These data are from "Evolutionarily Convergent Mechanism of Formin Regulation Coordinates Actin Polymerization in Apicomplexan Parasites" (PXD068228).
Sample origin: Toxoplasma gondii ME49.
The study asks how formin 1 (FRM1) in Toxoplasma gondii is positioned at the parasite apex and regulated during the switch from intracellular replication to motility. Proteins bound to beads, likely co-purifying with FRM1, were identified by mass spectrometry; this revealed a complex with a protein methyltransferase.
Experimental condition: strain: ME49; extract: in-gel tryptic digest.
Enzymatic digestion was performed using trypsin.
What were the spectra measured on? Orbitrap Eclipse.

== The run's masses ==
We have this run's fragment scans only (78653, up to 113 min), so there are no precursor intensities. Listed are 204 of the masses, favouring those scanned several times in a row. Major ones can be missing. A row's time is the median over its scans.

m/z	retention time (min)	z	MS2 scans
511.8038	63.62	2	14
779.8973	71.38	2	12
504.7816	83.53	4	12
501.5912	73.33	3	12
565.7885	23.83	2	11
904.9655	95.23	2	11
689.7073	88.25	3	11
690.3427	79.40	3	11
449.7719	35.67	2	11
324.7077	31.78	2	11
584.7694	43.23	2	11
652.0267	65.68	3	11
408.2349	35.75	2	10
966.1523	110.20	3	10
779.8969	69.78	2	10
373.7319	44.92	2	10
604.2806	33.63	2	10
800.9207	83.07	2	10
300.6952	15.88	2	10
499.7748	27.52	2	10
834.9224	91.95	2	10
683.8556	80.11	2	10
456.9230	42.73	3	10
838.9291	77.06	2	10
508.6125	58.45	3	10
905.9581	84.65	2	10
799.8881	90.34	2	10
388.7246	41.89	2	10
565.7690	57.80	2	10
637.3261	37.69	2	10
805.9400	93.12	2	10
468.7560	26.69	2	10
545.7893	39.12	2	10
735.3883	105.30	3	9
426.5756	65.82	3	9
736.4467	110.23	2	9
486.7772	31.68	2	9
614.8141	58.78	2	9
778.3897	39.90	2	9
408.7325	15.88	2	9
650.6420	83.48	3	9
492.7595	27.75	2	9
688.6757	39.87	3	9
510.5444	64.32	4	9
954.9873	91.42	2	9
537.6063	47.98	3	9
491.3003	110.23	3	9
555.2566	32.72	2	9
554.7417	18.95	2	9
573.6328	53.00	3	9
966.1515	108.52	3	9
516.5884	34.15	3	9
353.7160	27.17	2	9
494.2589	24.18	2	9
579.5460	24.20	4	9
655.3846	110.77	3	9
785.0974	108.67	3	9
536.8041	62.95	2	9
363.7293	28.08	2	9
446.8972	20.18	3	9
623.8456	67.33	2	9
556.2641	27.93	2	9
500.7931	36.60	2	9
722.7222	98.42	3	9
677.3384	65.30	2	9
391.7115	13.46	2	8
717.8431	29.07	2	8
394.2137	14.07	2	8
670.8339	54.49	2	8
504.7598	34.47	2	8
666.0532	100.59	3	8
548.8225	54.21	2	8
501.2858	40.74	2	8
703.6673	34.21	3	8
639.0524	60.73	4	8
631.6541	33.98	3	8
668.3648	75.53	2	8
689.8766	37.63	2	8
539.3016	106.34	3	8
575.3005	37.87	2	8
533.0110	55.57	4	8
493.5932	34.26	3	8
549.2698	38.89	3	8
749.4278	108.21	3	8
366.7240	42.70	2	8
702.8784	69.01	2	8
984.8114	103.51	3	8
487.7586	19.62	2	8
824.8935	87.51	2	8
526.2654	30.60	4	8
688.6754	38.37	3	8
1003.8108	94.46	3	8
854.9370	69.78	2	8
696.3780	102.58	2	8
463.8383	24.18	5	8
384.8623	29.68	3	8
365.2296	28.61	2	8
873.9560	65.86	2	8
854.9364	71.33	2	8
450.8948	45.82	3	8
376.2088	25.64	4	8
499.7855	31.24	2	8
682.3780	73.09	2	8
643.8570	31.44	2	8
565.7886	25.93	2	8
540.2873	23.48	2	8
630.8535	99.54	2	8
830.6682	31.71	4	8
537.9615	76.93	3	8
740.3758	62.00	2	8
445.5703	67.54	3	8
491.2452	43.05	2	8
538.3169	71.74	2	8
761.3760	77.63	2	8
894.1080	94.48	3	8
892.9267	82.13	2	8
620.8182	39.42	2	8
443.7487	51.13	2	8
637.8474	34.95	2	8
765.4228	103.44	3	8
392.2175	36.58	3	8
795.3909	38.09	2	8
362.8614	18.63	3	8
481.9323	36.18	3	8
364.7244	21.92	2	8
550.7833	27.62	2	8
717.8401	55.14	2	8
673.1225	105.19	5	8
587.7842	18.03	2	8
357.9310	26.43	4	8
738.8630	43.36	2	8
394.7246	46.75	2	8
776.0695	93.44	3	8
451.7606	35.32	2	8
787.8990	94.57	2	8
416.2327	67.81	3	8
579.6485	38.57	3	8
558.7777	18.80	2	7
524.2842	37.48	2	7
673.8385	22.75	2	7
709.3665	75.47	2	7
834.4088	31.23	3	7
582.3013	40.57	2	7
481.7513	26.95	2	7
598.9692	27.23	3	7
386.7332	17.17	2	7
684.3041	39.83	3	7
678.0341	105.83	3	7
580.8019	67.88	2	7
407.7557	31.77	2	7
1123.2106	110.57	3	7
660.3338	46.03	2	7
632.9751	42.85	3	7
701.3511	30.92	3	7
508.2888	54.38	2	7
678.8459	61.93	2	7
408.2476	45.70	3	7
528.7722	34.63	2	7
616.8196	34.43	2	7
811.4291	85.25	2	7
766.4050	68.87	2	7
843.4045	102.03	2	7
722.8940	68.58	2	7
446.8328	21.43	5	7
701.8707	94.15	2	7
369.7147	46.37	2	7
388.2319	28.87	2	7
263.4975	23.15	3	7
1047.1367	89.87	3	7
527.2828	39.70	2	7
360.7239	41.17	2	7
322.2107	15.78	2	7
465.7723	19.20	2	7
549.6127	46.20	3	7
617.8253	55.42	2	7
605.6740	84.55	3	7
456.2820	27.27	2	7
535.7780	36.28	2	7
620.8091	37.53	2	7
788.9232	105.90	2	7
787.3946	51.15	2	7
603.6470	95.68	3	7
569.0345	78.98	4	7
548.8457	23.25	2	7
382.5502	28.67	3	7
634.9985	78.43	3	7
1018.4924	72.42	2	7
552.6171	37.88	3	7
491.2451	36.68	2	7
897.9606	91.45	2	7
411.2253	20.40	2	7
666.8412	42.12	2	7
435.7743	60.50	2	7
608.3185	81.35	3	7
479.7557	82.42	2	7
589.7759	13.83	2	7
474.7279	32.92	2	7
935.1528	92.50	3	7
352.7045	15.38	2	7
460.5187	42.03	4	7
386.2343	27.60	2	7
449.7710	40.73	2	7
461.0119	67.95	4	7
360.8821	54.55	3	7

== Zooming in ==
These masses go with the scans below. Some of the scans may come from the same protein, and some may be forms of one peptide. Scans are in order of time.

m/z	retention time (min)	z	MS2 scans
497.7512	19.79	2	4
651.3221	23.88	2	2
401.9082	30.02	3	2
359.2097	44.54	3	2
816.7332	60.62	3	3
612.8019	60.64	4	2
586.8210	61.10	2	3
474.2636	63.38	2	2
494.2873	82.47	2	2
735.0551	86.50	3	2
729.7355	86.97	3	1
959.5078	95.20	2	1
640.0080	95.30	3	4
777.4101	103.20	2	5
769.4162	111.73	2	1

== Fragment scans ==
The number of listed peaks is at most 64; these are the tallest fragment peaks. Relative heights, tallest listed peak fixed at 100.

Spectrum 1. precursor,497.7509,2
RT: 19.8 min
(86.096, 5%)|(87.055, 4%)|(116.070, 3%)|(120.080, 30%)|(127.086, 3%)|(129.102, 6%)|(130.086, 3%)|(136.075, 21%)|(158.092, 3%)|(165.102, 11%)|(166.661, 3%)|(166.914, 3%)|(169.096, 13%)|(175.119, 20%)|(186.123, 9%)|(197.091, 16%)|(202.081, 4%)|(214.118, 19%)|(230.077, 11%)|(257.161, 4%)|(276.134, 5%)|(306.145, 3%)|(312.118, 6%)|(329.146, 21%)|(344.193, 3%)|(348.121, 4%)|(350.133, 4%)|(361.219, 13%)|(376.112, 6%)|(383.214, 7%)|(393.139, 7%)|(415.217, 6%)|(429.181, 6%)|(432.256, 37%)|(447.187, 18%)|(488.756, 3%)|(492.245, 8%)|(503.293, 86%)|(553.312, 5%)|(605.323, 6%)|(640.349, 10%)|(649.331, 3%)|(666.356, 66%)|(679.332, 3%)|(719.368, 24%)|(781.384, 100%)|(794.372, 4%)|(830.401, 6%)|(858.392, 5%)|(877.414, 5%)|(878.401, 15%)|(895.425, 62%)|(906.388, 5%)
Peaks accounted for: 175.12 [y1]; 361.22 [y3]; 432.26 [y4]; 503.29 [y5]; 666.36 [y6]; 781.38 [y7]; 895.43 [y8]; 214.12 [b2]; 329.15 [b3]; 158.09 [y1-NH3]; 257.16 [y2-NH3]; 344.19 [y3-NH3]; 649.33 [y6-NH3]; 877.41 [y8-H2O]; 878.40 [y8-NH3]; 197.09 [b2-NH3]; 312.12 [b3-NH3]; 186.12 [a2]; 202.08 [int(ND-CO)]; 230.08 [int(ND)]; 306.15 [int(YAA)]; 350.13 [int(DYA)]; 393.14 [int(NDY)]; 87.06 [imm N]; 136.08 [imm Y]
Rank 1: VNDYAASVR, probability 99%
Source protein: threonine--tRNA ligase (TGME49_300260, S8EWL8)

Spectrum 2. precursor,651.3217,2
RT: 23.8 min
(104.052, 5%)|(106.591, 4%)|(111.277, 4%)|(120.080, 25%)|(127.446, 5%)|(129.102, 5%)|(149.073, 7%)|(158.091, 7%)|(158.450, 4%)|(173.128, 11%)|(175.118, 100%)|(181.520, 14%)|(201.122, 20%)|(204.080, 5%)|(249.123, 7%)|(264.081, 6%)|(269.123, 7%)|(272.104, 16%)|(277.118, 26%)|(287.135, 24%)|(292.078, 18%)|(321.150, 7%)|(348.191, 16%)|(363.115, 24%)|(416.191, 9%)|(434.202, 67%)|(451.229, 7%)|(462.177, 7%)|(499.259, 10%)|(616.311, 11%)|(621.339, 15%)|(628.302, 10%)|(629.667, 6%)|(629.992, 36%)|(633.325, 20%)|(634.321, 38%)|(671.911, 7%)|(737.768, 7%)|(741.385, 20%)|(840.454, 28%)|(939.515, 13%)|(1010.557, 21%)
Peaks accounted for: 499.26 [y5]; 628.30 [y6]; 741.39 [y7]; 840.45 [y8]; 939.52 [y9]; 1010.56 [y10]; 292.08 [b2]; 363.12 [b3]; 462.18 [b4]; 129.10 [y1-H2O]; 264.08 [a2]; 104.05 [imm M]
Rank 1: MC[Carbamidomethyl]AVVIEHTGGK, probability 99%
Source protein: threonine--tRNA ligase (TGME49_300260, S8EWL8)

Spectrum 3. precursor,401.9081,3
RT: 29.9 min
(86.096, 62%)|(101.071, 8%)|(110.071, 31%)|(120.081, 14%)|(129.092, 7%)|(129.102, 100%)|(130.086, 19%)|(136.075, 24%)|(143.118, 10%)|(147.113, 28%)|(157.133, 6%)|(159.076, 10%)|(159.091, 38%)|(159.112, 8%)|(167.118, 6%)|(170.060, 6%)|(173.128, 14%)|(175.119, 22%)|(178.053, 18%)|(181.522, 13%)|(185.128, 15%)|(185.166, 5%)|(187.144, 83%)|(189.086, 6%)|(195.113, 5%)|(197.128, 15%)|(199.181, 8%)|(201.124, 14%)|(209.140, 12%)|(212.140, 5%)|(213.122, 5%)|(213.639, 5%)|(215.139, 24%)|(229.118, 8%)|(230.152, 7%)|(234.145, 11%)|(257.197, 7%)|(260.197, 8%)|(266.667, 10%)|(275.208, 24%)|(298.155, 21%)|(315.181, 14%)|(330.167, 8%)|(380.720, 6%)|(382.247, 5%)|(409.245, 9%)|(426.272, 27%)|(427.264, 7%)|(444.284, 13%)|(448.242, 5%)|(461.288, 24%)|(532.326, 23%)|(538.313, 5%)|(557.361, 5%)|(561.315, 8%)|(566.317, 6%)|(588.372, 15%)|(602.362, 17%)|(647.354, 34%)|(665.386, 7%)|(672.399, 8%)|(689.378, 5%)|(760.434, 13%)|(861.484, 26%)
Peaks accounted for: 147.11 [y1]; 275.21 [y2]; 461.29 [y3]; 532.33 [y4]; 266.67 [y4 2+]; 647.35 [y5]; 760.43 [y6]; 380.72 [y6 2+]; 861.48 [y7]; 538.31 [y9 2+]; 230.15 [b2]; 444.28 [b4]; 557.36 [b5]; 672.40 [b6]; 129.10 [y1-H2O]; 130.09 [y1-NH3]; 257.20 [y2-H2O]; 212.14 [b2-H2O]; 213.12 [b2-NH3]; 426.27 [b4-H2O]; 213.64 [b4-H2O 2+]; 602.36 [precursor 2+]; 330.17 [int(TLD)]; 86.10 [imm L/I]; 159.09 [imm W]
Rank 1: KTLTLDAWKK, probability 99%
Source protein: threonine--tRNA ligase (TGME49_300260, S8EWL8)

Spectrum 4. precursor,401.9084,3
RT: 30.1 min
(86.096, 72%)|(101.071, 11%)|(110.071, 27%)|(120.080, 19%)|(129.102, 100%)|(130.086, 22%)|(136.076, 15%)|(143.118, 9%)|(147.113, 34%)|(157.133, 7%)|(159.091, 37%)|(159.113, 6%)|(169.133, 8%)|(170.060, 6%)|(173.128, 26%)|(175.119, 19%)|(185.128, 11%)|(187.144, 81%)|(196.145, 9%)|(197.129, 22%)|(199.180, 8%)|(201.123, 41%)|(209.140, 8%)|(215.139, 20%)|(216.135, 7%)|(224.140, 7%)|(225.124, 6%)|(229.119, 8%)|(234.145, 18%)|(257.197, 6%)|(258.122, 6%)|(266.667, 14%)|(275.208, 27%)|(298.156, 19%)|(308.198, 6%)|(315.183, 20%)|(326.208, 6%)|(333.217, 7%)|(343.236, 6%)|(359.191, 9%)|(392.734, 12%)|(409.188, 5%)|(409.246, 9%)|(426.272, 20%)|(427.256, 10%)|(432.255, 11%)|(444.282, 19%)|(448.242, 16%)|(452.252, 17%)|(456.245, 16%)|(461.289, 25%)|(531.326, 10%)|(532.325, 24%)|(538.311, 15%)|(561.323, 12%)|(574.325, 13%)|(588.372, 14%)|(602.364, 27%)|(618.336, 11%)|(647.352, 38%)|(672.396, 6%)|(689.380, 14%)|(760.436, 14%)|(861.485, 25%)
The same precursor as scan 3 and at about the same time. Shared peaks include that scan's y2, y3, y4, y4 2+, y5, y6, y7 and y9 2+.
Peaks accounted for: 147.11 [y1]; 275.21 [y2]; 461.29 [y3]; 532.33 [y4]; 266.67 [y4 2+]; 647.35 [y5]; 760.44 [y6]; 861.49 [y7]; 538.31 [y9 2+]; 343.24 [b3]; 444.28 [b4]; 672.40 [b6]; 129.10 [y1-H2O]; 130.09 [y1-NH3]; 257.20 [y2-H2O]; 326.21 [b3-NH3]; 426.27 [b4-H2O]; 427.26 [b4-NH3]; 602.36 [precursor 2+]; 86.10 [imm L/I]; 159.09 [imm W]
Rank 1: KTLTLDAWKK, probability 99%
Source protein: threonine--tRNA ligase (TGME49_300260, S8EWL8)

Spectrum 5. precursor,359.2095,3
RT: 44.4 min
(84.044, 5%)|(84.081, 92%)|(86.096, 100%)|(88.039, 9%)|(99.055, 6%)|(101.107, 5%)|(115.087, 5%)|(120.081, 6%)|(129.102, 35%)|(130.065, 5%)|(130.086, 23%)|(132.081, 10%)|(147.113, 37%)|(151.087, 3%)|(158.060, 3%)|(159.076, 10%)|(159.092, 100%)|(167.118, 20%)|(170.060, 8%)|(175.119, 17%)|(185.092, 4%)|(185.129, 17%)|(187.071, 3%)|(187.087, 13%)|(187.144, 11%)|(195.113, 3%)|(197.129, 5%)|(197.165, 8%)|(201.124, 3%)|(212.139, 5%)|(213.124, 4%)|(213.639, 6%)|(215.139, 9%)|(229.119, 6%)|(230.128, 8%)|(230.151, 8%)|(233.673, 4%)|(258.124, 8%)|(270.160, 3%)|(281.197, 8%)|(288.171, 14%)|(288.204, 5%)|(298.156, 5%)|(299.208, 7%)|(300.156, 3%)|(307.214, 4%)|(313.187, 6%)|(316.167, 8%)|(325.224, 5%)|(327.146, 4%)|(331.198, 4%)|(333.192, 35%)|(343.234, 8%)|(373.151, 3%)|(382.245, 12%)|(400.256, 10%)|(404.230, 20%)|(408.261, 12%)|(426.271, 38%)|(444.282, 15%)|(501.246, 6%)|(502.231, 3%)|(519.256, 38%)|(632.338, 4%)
Relative to scan 3, this peptide measures about 128.10 Da lighter. The peaks in common include scan 3's b2, b4 and y1. Moved by the same mass: that scan's y3 to 333.19 (y2 here), y4 to 404.23 (y3 here), y5 to 519.26 (y4 here), y6 to 632.34 (y5 here).
Peaks accounted for: 147.11 [y1]; 333.19 [y2]; 404.23 [y3]; 519.26 [y4]; 632.34 [y5]; 230.15 [b2]; 343.23 [b3]; 444.28 [b4]; 129.10 [y1-H2O]; 130.09 [y1-NH3]; 316.17 [y2-NH3]; 501.25 [y4-H2O]; 502.23 [y4-NH3]; 212.14 [b2-H2O]; 213.12 [b2-NH3]; 325.22 [b3-H2O]; 426.27 [b4-H2O]; 213.64 [b4-H2O 2+]; 101.11 [a1]; 159.08 [int(DA-CO)]; 187.07 [int(DA)]; 187.14 [int(TL-CO)]; 197.13 [int(TL-H2O)]; 201.12 [int(LD-CO)]; 215.14 [int(TL)]; 229.12 [int(LD)]; 230.13 [int(AW-CO)]; 258.12 [int(AW)]; 300.16 [int(LDA)]; 373.15 [int(DAW)]; 84.08 [imm K-NH3]; 86.10 [imm L/I]; 88.04 [imm D]; 159.09 [imm W]
Rank 1: KTLTLDAWK, probability 99%
Source protein: threonine--tRNA ligase (TGME49_300260, S8EWL8)

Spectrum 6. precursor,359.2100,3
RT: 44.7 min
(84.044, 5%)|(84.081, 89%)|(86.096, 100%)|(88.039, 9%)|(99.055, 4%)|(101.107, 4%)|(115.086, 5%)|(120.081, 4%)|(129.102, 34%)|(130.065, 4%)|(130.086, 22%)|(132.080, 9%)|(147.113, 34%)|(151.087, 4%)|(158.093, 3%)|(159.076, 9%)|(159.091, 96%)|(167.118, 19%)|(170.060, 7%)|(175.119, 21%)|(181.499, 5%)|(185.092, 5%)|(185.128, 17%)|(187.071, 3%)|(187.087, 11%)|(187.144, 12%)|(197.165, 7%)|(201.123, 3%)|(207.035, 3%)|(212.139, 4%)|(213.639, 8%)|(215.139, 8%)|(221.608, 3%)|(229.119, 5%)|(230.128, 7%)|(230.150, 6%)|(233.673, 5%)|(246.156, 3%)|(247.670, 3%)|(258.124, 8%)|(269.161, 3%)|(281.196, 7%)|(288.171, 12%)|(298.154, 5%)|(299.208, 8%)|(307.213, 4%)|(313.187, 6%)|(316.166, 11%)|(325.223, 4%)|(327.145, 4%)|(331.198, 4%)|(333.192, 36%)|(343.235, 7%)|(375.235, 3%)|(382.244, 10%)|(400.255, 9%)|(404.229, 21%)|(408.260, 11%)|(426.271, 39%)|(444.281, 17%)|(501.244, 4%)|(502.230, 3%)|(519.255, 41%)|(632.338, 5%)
The same precursor as scan 5 and at about the same time. Shared peaks include scan 5's b2, b3, b4, y1, y2, y3, y4 and y5.
Peaks accounted for: 147.11 [y1]; 333.19 [y2]; 404.23 [y3]; 519.26 [y4]; 632.34 [y5]; 230.15 [b2]; 343.24 [b3]; 444.28 [b4]; 129.10 [y1-H2O]; 130.09 [y1-NH3]; 316.17 [y2-NH3]; 501.24 [y4-H2O]; 502.23 [y4-NH3]; 212.14 [b2-H2O]; 325.22 [b3-H2O]; 426.27 [b4-H2O]; 213.64 [b4-H2O 2+]; 101.11 [a1]; 159.08 [int(DA-CO)]; 187.07 [int(DA)]; 187.14 [int(TL-CO)]; 201.12 [int(LD-CO)]; 215.14 [int(TL)]; 229.12 [int(LD)]; 230.13 [int(AW-CO)]; 258.12 [int(AW)]; 84.08 [imm K-NH3]; 86.10 [imm L/I]; 88.04 [imm D]; 159.09 [imm W]
Rank 1: KTLTLDAWK, probability 99%
Source protein: threonine--tRNA ligase (TGME49_300260, S8EWL8)

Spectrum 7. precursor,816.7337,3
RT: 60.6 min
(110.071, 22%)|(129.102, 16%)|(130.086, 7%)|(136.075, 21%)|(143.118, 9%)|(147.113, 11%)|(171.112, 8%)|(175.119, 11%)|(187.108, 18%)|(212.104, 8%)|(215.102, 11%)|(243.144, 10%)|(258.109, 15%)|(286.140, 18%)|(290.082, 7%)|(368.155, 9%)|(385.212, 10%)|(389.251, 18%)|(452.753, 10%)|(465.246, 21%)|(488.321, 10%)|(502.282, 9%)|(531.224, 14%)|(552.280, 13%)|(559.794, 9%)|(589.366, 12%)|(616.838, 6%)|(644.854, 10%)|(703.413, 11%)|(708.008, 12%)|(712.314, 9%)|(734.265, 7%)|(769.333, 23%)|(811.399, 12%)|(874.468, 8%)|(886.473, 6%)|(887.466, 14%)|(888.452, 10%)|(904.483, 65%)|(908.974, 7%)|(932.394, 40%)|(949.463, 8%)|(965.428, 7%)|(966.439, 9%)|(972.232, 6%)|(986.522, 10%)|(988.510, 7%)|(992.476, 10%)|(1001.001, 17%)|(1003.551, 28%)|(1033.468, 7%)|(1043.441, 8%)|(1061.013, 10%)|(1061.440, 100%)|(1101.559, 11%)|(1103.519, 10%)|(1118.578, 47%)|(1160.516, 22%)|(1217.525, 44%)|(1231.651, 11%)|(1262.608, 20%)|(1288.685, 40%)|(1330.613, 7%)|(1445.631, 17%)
Peaks accounted for: 147.11 [y1]; 389.25 [y3]; 488.32 [y4]; 589.37 [y5]; 703.41 [y6]; 904.48 [y8]; 452.75 [y8 2+]; 1003.55 [y9]; 502.28 [y9 2+]; 1118.58 [y10]; 559.79 [y10 2+]; 1231.65 [y11]; 1288.69 [y12]; 644.85 [y12 2+]; 992.48 [y18 2+]; 1061.01 [y19 2+]; 215.10 [b2]; 465.25 [b4]; 552.28 [b5]; 712.31 [b6]; 769.33 [b7]; 932.39 [b8]; 1061.44 [b9]; 531.22 [b9 2+]; 1160.52 [b10]; 1217.53 [b11]; 1330.61 [b12]; 1445.63 [b13]; 129.10 [y1-H2O]; 130.09 [y1-NH3]; 886.47 [y8-H2O]; 887.47 [y8-NH3]; 986.52 [y9-NH3]; 1101.56 [y10-NH3]; 1043.44 [b9-H2O]; 187.11 [a2]; 143.12 [int(GL-CO)]; 171.11 [int(GL)]; 243.14 [int(NK)]; 286.14 [int(EVG)]; 110.07 [imm H]; 136.08 [imm Y]
Rank 1: DVLHSC[Carbamidomethyl]GYEVGLDVSNNTVNKK, probability 99%
Source protein: threonine--tRNA ligase (TGME49_300260, S8EWL8)

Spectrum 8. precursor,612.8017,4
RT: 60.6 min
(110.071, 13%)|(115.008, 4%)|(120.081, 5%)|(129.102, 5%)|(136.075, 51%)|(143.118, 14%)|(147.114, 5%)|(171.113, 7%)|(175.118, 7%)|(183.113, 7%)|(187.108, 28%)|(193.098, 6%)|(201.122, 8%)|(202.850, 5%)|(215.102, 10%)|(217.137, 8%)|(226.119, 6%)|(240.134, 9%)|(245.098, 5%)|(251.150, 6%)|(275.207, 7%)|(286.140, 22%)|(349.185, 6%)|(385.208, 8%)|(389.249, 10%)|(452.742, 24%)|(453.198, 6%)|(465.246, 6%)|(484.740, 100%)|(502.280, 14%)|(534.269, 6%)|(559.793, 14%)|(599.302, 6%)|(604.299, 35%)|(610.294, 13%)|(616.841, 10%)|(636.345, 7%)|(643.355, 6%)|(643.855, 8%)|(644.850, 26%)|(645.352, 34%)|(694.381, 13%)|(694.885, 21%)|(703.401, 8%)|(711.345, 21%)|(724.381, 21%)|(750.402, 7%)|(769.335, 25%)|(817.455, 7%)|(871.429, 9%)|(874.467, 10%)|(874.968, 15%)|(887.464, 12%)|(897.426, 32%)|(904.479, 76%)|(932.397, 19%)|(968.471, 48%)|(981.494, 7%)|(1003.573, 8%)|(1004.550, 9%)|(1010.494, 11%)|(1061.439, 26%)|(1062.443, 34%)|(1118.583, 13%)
Same neutral mass as scan 7, at another charge and at about the same time. The peaks in common include that scan's y6, y8, y8 2+, y9, y9 2+, y10, y10 2+ and y12 2+.
Peaks accounted for: 147.11 [y1]; 275.21 [y2]; 389.25 [y3]; 703.40 [y6]; 817.46 [y7]; 904.48 [y8]; 452.74 [y8 2+]; 1003.57 [y9]; 502.28 [y9 2+]; 1118.58 [y10]; 559.79 [y10 2+]; 644.85 [y12 2+]; 694.38 [y13 2+]; 215.10 [b2]; 465.25 [b4]; 769.34 [b7]; 932.40 [b8]; 1061.44 [b9]; 129.10 [y1-H2O]; 887.46 [y8-NH3]; 636.35 [y12-NH3 2+]; 750.40 [y14-NH3 2+]; 534.27 [b5-H2O]; 187.11 [a2]; 143.12 [int(GL-CO)]; 171.11 [int(GL)]; 183.11 [int(TV-H2O)]; 201.12 [int(TV)]; 251.15 [int(LH)]; 286.14 [int(EVG)]; 385.21 [int(VGLD)]; 110.07 [imm H]; 136.08 [imm Y]; 645.35 [y12 2+ iso1]; 694.89 [y13 2+ iso1]; 1062.44 [b9 iso1]
Rank 1: DVLHSC[Carbamidomethyl]GYEVGLDVSNNTVNKK, probability 99%
Source protein: threonine--tRNA ligase (TGME49_300260, S8EWL8)

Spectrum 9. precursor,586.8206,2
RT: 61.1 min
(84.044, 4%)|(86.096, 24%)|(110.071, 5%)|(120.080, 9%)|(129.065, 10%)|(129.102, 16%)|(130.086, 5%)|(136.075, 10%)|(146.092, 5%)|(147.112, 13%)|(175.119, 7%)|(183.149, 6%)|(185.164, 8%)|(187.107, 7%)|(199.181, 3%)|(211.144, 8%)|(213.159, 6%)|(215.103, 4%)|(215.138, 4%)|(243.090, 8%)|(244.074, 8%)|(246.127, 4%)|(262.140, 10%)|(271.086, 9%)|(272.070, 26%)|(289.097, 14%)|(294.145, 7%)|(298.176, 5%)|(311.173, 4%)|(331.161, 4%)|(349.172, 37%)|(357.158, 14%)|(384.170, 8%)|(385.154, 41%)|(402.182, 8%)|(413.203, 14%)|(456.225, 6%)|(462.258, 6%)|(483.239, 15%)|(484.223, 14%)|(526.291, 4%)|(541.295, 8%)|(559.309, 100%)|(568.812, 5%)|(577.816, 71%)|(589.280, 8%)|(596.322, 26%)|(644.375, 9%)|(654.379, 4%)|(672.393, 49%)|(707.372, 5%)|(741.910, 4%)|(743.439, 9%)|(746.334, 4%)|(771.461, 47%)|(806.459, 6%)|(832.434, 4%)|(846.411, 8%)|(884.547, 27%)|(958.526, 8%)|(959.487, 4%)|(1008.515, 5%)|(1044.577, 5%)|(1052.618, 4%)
Peaks accounted for: 147.11 [y1]; 262.14 [y2]; 349.17 [y3]; 462.26 [y4]; 559.31 [y5]; 672.39 [y6]; 771.46 [y7]; 884.55 [y8]; 1044.58 [y9]; 289.10 [b2]; 402.18 [b3]; 129.10 [y1-H2O]; 130.09 [y1-NH3]; 331.16 [y3-H2O]; 541.30 [y5-H2O]; 654.38 [y6-H2O]; 271.09 [b2-H2O]; 272.07 [b2-NH3]; 384.17 [b3-H2O]; 385.15 [b3-NH3]; 483.24 [b4-H2O]; 484.22 [b4-NH3]; 596.32 [b5-H2O]; 806.46 [b7-H2O]; 1008.52 [b9-H2O]; 577.82 [precursor-H2O 2+]; 183.15 [int(LP-CO)]; 185.16 [int(IV-CO)]; 211.14 [int(LP)]; 213.16 [int(IV)]; 298.18 [int(PIS)]; 413.20 [int(PISD)]; 84.04 [imm Q-NH3]; 86.10 [imm L/I]
Rank 1: QC[Carbamidomethyl]IVLPISDK, probability 99%
Source protein: threonine--tRNA ligase (TGME49_300260, S8EWL8)

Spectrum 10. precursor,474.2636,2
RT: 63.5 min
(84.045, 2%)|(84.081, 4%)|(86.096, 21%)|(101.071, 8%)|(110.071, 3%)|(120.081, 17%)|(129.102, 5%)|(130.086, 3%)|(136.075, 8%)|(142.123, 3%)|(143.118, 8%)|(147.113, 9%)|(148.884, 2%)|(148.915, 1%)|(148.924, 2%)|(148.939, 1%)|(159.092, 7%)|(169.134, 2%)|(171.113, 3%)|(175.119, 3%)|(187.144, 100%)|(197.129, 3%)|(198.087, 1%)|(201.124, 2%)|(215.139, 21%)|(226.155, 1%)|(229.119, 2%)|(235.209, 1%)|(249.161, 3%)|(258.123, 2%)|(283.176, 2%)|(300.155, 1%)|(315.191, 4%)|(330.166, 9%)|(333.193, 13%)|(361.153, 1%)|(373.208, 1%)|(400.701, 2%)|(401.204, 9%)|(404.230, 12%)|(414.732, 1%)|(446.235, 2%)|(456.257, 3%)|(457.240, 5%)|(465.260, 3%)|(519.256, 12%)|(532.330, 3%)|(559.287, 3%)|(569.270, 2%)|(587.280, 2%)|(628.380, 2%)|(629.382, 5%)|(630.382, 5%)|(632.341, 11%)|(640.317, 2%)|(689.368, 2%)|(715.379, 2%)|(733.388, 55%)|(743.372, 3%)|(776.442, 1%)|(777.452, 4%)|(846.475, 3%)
Compared with scan 5, the neutral mass is about 128.09 Da lighter. Shared peaks include that scan's y1, y2, y3, y4 and y5. Shifted by that mass: scan 5's b3 to 215.14 (b2 here).
Peaks accounted for: 147.11 [y1]; 333.19 [y2]; 404.23 [y3]; 519.26 [y4]; 632.34 [y5]; 733.39 [y6]; 846.48 [y7]; 215.14 [b2]; 129.10 [y1-H2O]; 130.09 [y1-NH3]; 715.38 [y6-H2O]; 414.73 [y7-H2O 2+]; 197.13 [b2-H2O]; 187.14 [a2]; 465.26 [precursor-H2O 2+]; 201.12 [int(LD-CO)]; 229.12 [int(LD)]; 258.12 [int(AW)]; 300.16 [int(LDA)]; 330.17 [int(TLD)]; 401.20 [int(TLDA)]; 84.08 [imm K-NH3]; 86.10 [imm L/I]; 159.09 [imm W]
Rank 1: TLTLDAWK, probability 99%
Source protein: threonine--tRNA ligase (TGME49_300260, S8EWL8)

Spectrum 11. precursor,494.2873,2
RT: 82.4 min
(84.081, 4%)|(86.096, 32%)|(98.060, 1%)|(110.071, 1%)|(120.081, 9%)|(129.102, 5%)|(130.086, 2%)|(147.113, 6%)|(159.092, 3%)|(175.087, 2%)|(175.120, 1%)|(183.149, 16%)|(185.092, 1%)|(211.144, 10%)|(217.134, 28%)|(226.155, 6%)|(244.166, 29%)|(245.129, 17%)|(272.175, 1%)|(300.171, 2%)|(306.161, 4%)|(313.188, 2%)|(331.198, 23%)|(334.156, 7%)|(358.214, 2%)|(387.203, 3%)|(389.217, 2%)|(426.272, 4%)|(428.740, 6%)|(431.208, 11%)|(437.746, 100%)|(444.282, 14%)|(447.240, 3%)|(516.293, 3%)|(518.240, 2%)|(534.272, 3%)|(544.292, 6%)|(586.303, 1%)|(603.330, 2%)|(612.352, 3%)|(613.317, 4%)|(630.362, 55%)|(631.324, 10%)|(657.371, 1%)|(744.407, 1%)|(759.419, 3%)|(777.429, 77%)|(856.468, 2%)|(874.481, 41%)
Peaks accounted for: 147.11 [y1]; 244.17 [y2]; 331.20 [y3]; 444.28 [y4]; 630.36 [y5]; 777.43 [y6]; 389.22 [y6 2+]; 874.48 [y7]; 437.75 [y7 2+]; 211.14 [b2]; 358.21 [b3]; 544.29 [b4]; 657.37 [b5]; 744.41 [b6]; 129.10 [y1-H2O]; 130.09 [y1-NH3]; 226.16 [y2-H2O]; 313.19 [y3-H2O]; 426.27 [y4-H2O]; 612.35 [y5-H2O]; 759.42 [y6-H2O]; 856.47 [y7-H2O]; 428.74 [y7-H2O 2+]; 183.15 [a2]; 516.29 [a4]; 185.09 [int(SP)]; 217.13 [int(PF-CO)]; 245.13 [int(PF)]; 272.18 [int(WL-CO)]; 300.17 [int(WL)]; 306.16 [int(FW-CO)]; 334.16 [int(FW)]; 387.20 [int(WLS)]; 431.21 [int(PFW)]; 447.24 [int(FWL)]; 534.27 [int(FWLS)]; 631.32 [int(PFWLS)]; 84.08 [imm K-NH3]; 86.10 [imm L/I]; 120.08 [imm F]; 159.09 [imm W]
Rank 1: LPFWLSPK, probability 99%
Source protein: threonine--tRNA ligase (TGME49_300260, S8EWL8)

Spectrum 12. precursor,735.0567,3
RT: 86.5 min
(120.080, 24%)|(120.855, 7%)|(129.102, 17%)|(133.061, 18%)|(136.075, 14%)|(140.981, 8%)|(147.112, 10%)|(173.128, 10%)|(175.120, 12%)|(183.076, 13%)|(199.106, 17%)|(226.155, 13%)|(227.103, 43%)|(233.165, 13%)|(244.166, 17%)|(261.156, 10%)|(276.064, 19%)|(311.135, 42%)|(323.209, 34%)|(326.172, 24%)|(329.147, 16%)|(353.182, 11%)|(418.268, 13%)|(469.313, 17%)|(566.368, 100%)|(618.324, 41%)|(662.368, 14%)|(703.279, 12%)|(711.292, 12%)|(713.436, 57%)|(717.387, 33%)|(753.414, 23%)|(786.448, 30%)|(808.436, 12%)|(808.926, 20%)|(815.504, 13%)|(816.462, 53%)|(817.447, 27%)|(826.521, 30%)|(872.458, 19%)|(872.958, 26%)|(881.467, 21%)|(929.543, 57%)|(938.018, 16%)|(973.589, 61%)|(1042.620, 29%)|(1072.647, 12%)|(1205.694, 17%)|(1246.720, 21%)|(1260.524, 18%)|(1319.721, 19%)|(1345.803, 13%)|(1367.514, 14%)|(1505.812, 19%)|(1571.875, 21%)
Peaks accounted for: 175.12 [y1]; 618.32 [y5]; 717.39 [y6]; 816.46 [y7]; 929.54 [y8]; 1042.62 [y9]; 1205.69 [y10]; 1319.72 [y11]; 1505.81 [y12]; 753.41 [y12 2+]; 817.45 [y13 2+]; 881.47 [y14 2+]; 938.02 [y15 2+]; 329.15 [b3]; 808.44 [y13-H2O 2+]; 808.93 [y13-NH3 2+]; 872.46 [y14-H2O 2+]; 872.96 [y14-NH3 2+]; 183.08 [b2-H2O]; 311.14 [b3-H2O]; 136.08 [imm Y]
Rank 1: EAQLQQWNYLLVVGEKER, probability 99%
Source protein: threonine--tRNA ligase (TGME49_300260, S8EWL8)

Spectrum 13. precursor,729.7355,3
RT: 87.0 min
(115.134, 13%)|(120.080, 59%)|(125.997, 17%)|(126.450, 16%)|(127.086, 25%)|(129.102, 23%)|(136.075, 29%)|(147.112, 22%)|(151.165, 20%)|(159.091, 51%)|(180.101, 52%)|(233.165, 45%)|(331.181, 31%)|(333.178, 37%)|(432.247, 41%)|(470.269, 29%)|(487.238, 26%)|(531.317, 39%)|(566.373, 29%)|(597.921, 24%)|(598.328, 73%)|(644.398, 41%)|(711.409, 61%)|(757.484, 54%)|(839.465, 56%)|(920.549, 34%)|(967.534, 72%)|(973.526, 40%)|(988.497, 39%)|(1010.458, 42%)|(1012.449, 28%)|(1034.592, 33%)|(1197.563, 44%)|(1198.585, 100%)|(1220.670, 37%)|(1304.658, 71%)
Peaks accounted for: 147.11 [y1]; 333.18 [y3]; 432.25 [y4]; 531.32 [y5]; 644.40 [y6]; 757.48 [y7]; 920.55 [y8]; 1034.59 [y9]; 1220.67 [y10]; 470.27 [b4]; 598.33 [b5]; 711.41 [b6]; 839.47 [b7]; 967.53 [b8]; 129.10 [y1-H2O]; 127.09 [b2-NH3 2+]; 136.08 [imm Y]; 159.09 [imm W]
Rank 1: IREAQLQQWNYLLVVGEK, probability 99%
Source protein: threonine--tRNA ligase (TGME49_300260, S8EWL8)

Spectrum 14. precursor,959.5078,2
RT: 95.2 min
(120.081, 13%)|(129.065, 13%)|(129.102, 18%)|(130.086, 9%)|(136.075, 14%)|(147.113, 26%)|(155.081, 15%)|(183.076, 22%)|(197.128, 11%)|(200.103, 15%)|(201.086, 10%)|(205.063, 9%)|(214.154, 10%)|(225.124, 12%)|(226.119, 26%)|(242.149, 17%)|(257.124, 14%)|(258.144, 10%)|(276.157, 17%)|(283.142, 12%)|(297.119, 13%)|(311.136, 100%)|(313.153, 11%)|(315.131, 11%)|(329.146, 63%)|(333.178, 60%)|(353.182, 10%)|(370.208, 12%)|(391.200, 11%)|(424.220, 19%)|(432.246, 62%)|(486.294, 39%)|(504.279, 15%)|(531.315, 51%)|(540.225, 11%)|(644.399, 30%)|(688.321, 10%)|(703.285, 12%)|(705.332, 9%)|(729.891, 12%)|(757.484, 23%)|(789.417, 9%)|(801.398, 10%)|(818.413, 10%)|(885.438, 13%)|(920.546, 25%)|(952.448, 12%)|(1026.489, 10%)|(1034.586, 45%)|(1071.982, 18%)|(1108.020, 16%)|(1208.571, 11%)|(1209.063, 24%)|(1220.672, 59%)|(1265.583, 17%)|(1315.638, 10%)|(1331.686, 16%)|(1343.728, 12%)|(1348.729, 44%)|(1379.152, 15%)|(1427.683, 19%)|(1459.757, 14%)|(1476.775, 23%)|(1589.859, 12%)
Relative to scan 13, the neutral mass is about 269.18 Da lighter. The peaks in common include scan 13's y3, y4, y5, y6, y7, y8, y9 and y10. Moved by the same mass: scan 13's b4 to 201.09 (b2 here), b5 to 329.15 (b3 here).
Peaks accounted for: 147.11 [y1]; 276.16 [y2]; 333.18 [y3]; 432.25 [y4]; 531.32 [y5]; 644.40 [y6]; 757.48 [y7]; 920.55 [y8]; 1034.59 [y9]; 1220.67 [y10]; 1348.73 [y11]; 1476.78 [y12]; 1589.86 [y13]; 201.09 [b2]; 329.15 [b3]; 129.10 [y1-H2O]; 130.09 [y1-NH3]; 258.14 [y2-H2O]; 1459.76 [y12-NH3]; 729.89 [y12-H2O 2+]; 183.08 [b2-H2O]; 311.14 [b3-H2O]; 424.22 [b4-H2O]; 200.10 [int(AQ)]; 214.15 [int(QL-CO)]; 242.15 [int(QL)]; 257.12 [int(QQ)]; 370.21 [int(QLQ)]; 391.20 [int(NYL)]; 504.28 [int(NYLL)]; 136.08 [imm Y]
Rank 1: EAQLQQWNYLLVVGEK, probability 99%
Source protein: threonine--tRNA ligase (TGME49_300260, S8EWL8)

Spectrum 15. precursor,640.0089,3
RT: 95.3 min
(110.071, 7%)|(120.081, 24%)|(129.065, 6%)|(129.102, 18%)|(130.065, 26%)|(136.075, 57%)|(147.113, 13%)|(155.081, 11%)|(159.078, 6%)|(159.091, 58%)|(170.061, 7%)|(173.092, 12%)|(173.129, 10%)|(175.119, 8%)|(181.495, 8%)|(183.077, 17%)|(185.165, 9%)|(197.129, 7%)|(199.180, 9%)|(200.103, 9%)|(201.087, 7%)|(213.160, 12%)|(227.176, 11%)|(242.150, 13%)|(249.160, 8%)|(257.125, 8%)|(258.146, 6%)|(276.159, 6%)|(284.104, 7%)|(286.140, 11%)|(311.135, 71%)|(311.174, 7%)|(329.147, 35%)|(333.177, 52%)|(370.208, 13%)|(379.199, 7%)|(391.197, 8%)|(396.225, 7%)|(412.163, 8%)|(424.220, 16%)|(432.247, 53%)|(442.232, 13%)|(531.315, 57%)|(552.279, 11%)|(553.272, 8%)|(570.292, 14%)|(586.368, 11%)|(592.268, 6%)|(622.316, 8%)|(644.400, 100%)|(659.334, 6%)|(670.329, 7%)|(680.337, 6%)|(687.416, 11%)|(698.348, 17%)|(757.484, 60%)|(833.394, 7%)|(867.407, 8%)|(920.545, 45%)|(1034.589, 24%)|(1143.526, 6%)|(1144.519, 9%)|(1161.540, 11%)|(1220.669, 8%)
The same neutral mass as scan 14, in a different charge state and at about the same time. Shared peaks include scan 14's y3, y4, y5, y6, y7, y8, y9 and y10.
Peaks accounted for: 147.11 [y1]; 276.16 [y2]; 333.18 [y3]; 432.25 [y4]; 531.32 [y5]; 644.40 [y6]; 757.48 [y7]; 920.55 [y8]; 1034.59 [y9]; 1220.67 [y10]; 201.09 [b2]; 329.15 [b3]; 442.23 [b4]; 570.29 [b5]; 698.35 [b6]; 1161.54 [b9]; 129.10 [y1-H2O]; 258.15 [y2-H2O]; 183.08 [b2-H2O]; 311.14 [b3-H2O]; 424.22 [b4-H2O]; 552.28 [b5-H2O]; 680.34 [b6-H2O]; 867.41 [b7-NH3]; 1143.53 [b9-H2O]; 1144.52 [b9-NH3]; 173.09 [a2]; 185.17 [int(LV-CO)]; 199.18 [int(LL-CO)]; 200.10 [int(AQ)]; 213.16 [int(LV)]; 227.18 [int(LL)]; 242.15 [int(QL)]; 257.13 [int(QQ)]; 286.14 [int(VGE)]; 370.21 [int(QLQ)]; 391.20 [int(NYL)]; 136.08 [imm Y]; 159.09 [imm W]
Rank 1: EAQLQQWNYLLVVGEK, probability 99%
Source protein: threonine--tRNA ligase (TGME49_300260, S8EWL8)

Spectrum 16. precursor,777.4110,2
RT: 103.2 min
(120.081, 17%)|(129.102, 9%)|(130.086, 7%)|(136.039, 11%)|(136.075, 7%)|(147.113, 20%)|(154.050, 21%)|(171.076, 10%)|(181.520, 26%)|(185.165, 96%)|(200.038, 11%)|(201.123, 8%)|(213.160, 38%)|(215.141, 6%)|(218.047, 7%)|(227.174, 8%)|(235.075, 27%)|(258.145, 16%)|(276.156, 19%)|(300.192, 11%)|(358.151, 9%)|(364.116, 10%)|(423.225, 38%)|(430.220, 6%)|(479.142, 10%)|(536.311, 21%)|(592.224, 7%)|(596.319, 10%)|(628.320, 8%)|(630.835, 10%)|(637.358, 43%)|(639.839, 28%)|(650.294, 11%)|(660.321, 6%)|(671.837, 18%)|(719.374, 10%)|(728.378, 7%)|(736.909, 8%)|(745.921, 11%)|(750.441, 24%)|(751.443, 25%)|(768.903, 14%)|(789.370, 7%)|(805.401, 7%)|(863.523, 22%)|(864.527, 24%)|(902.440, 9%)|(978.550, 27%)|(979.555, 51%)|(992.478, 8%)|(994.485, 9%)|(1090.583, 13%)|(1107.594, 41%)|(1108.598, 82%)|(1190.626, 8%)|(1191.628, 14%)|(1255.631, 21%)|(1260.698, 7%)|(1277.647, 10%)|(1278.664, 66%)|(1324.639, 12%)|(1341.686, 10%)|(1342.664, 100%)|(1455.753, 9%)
Peaks accounted for: 147.11 [y1]; 276.16 [y2]; 423.23 [y3]; 536.31 [y4]; 637.36 [y5]; 750.44 [y6]; 863.52 [y7]; 978.55 [y8]; 1107.59 [y9]; 213.16 [b2]; 300.19 [b3]; 1278.66 [b11]; 129.10 [y1-H2O]; 130.09 [y1-NH3]; 258.15 [y2-H2O]; 1090.58 [y9-NH3]; 1190.63 [y10-CH4SO]; 1324.64 [y11-NH3]; 719.37 [y12-NH3 2+]; 185.17 [a2]; 768.90 [precursor-NH3 2+]; 201.12 [int(LS)]; 215.14 [int(LT)]; 227.17 [int(LL)]; 235.08 [int(SM[Oxidation])]; 364.12 [int(SM[Oxidation]E)]; 479.14 [int(SM[Oxidation]ED)]; 120.08 [imm F]; 864.53 [y7 iso1]
Rank 1: VLSM[Oxidation]EDLLTLFEK, probability 99%
Source protein: threonine--tRNA ligase (TGME49_300260, S8EWL8)

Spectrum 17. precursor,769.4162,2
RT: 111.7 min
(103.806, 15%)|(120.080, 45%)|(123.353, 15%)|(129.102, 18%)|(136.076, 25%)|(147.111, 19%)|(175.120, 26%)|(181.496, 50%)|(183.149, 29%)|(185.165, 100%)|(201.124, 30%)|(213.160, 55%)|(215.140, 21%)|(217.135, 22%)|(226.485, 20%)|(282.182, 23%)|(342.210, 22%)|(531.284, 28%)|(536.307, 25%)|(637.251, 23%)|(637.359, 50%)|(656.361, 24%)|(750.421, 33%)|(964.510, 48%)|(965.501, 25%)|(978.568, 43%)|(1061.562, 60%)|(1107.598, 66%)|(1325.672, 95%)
Compared with scan 16, this peptide measures about 15.99 Da lighter. The peaks in common include that scan's b2, y1, y4, y5 and y9.
Peaks accounted for: 147.11 [y1]; 536.31 [y4]; 637.36 [y5]; 1107.60 [y9]; 1325.67 [y11]; 213.16 [b2]; 129.10 [y1-H2O]; 282.18 [b3-H2O]; 185.17 [a2]; 201.12 [int(LS)]; 215.14 [int(LT)]; 120.08 [imm F]
Rank 1: VLSMEDLLTLFEK, probability 99%
Source protein: threonine--tRNA ligase (TGME49_300260, S8EWL8)

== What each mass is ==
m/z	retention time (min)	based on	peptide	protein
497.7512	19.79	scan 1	VNDYAASVR	threonine--tRNA ligase (S8EWL8)
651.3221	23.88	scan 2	MC[Carbamidomethyl]AVVIEHTGGK	threonine--tRNA ligase (S8EWL8)
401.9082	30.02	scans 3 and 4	KTLTLDAWKK	threonine--tRNA ligase (S8EWL8)
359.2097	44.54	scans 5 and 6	KTLTLDAWK	threonine--tRNA ligase (S8EWL8)
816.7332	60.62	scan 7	DVLHSC[Carbamidomethyl]GYEVGLDVSNNTVNKK	threonine--tRNA ligase (S8EWL8)
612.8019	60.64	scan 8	DVLHSC[Carbamidomethyl]GYEVGLDVSNNTVNKK	threonine--tRNA ligase (S8EWL8)
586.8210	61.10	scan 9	QC[Carbamidomethyl]IVLPISDK	threonine--tRNA ligase (S8EWL8)
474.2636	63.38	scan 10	TLTLDAWK	threonine--tRNA ligase (S8EWL8)
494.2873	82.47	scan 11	LPFWLSPK	threonine--tRNA ligase (S8EWL8)
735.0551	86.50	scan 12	EAQLQQWNYLLVVGEKER	threonine--tRNA ligase (S8EWL8)
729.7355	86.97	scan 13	IREAQLQQWNYLLVVGEK	threonine--tRNA ligase (S8EWL8)
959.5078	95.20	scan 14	EAQLQQWNYLLVVGEK	threonine--tRNA ligase (S8EWL8)
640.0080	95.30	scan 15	EAQLQQWNYLLVVGEK	threonine--tRNA ligase (S8EWL8)
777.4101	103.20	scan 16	VLSM[Oxidation]EDLLTLFEK	threonine--tRNA ligase (S8EWL8)
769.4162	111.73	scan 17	VLSMEDLLTLFEK	threonine--tRNA ligase (S8EWL8)

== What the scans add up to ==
- Scans 1, 2, 3, 4, 5, 6, 7, 8, 9, 10, 11, 12, 13, 14, 15, 16 and 17: 12 peptides of threonine--tRNA ligase (TGME49_300260, S8EWL8). These scans cover residues 714-794, 812-824 and 832-841 of its 844 residues.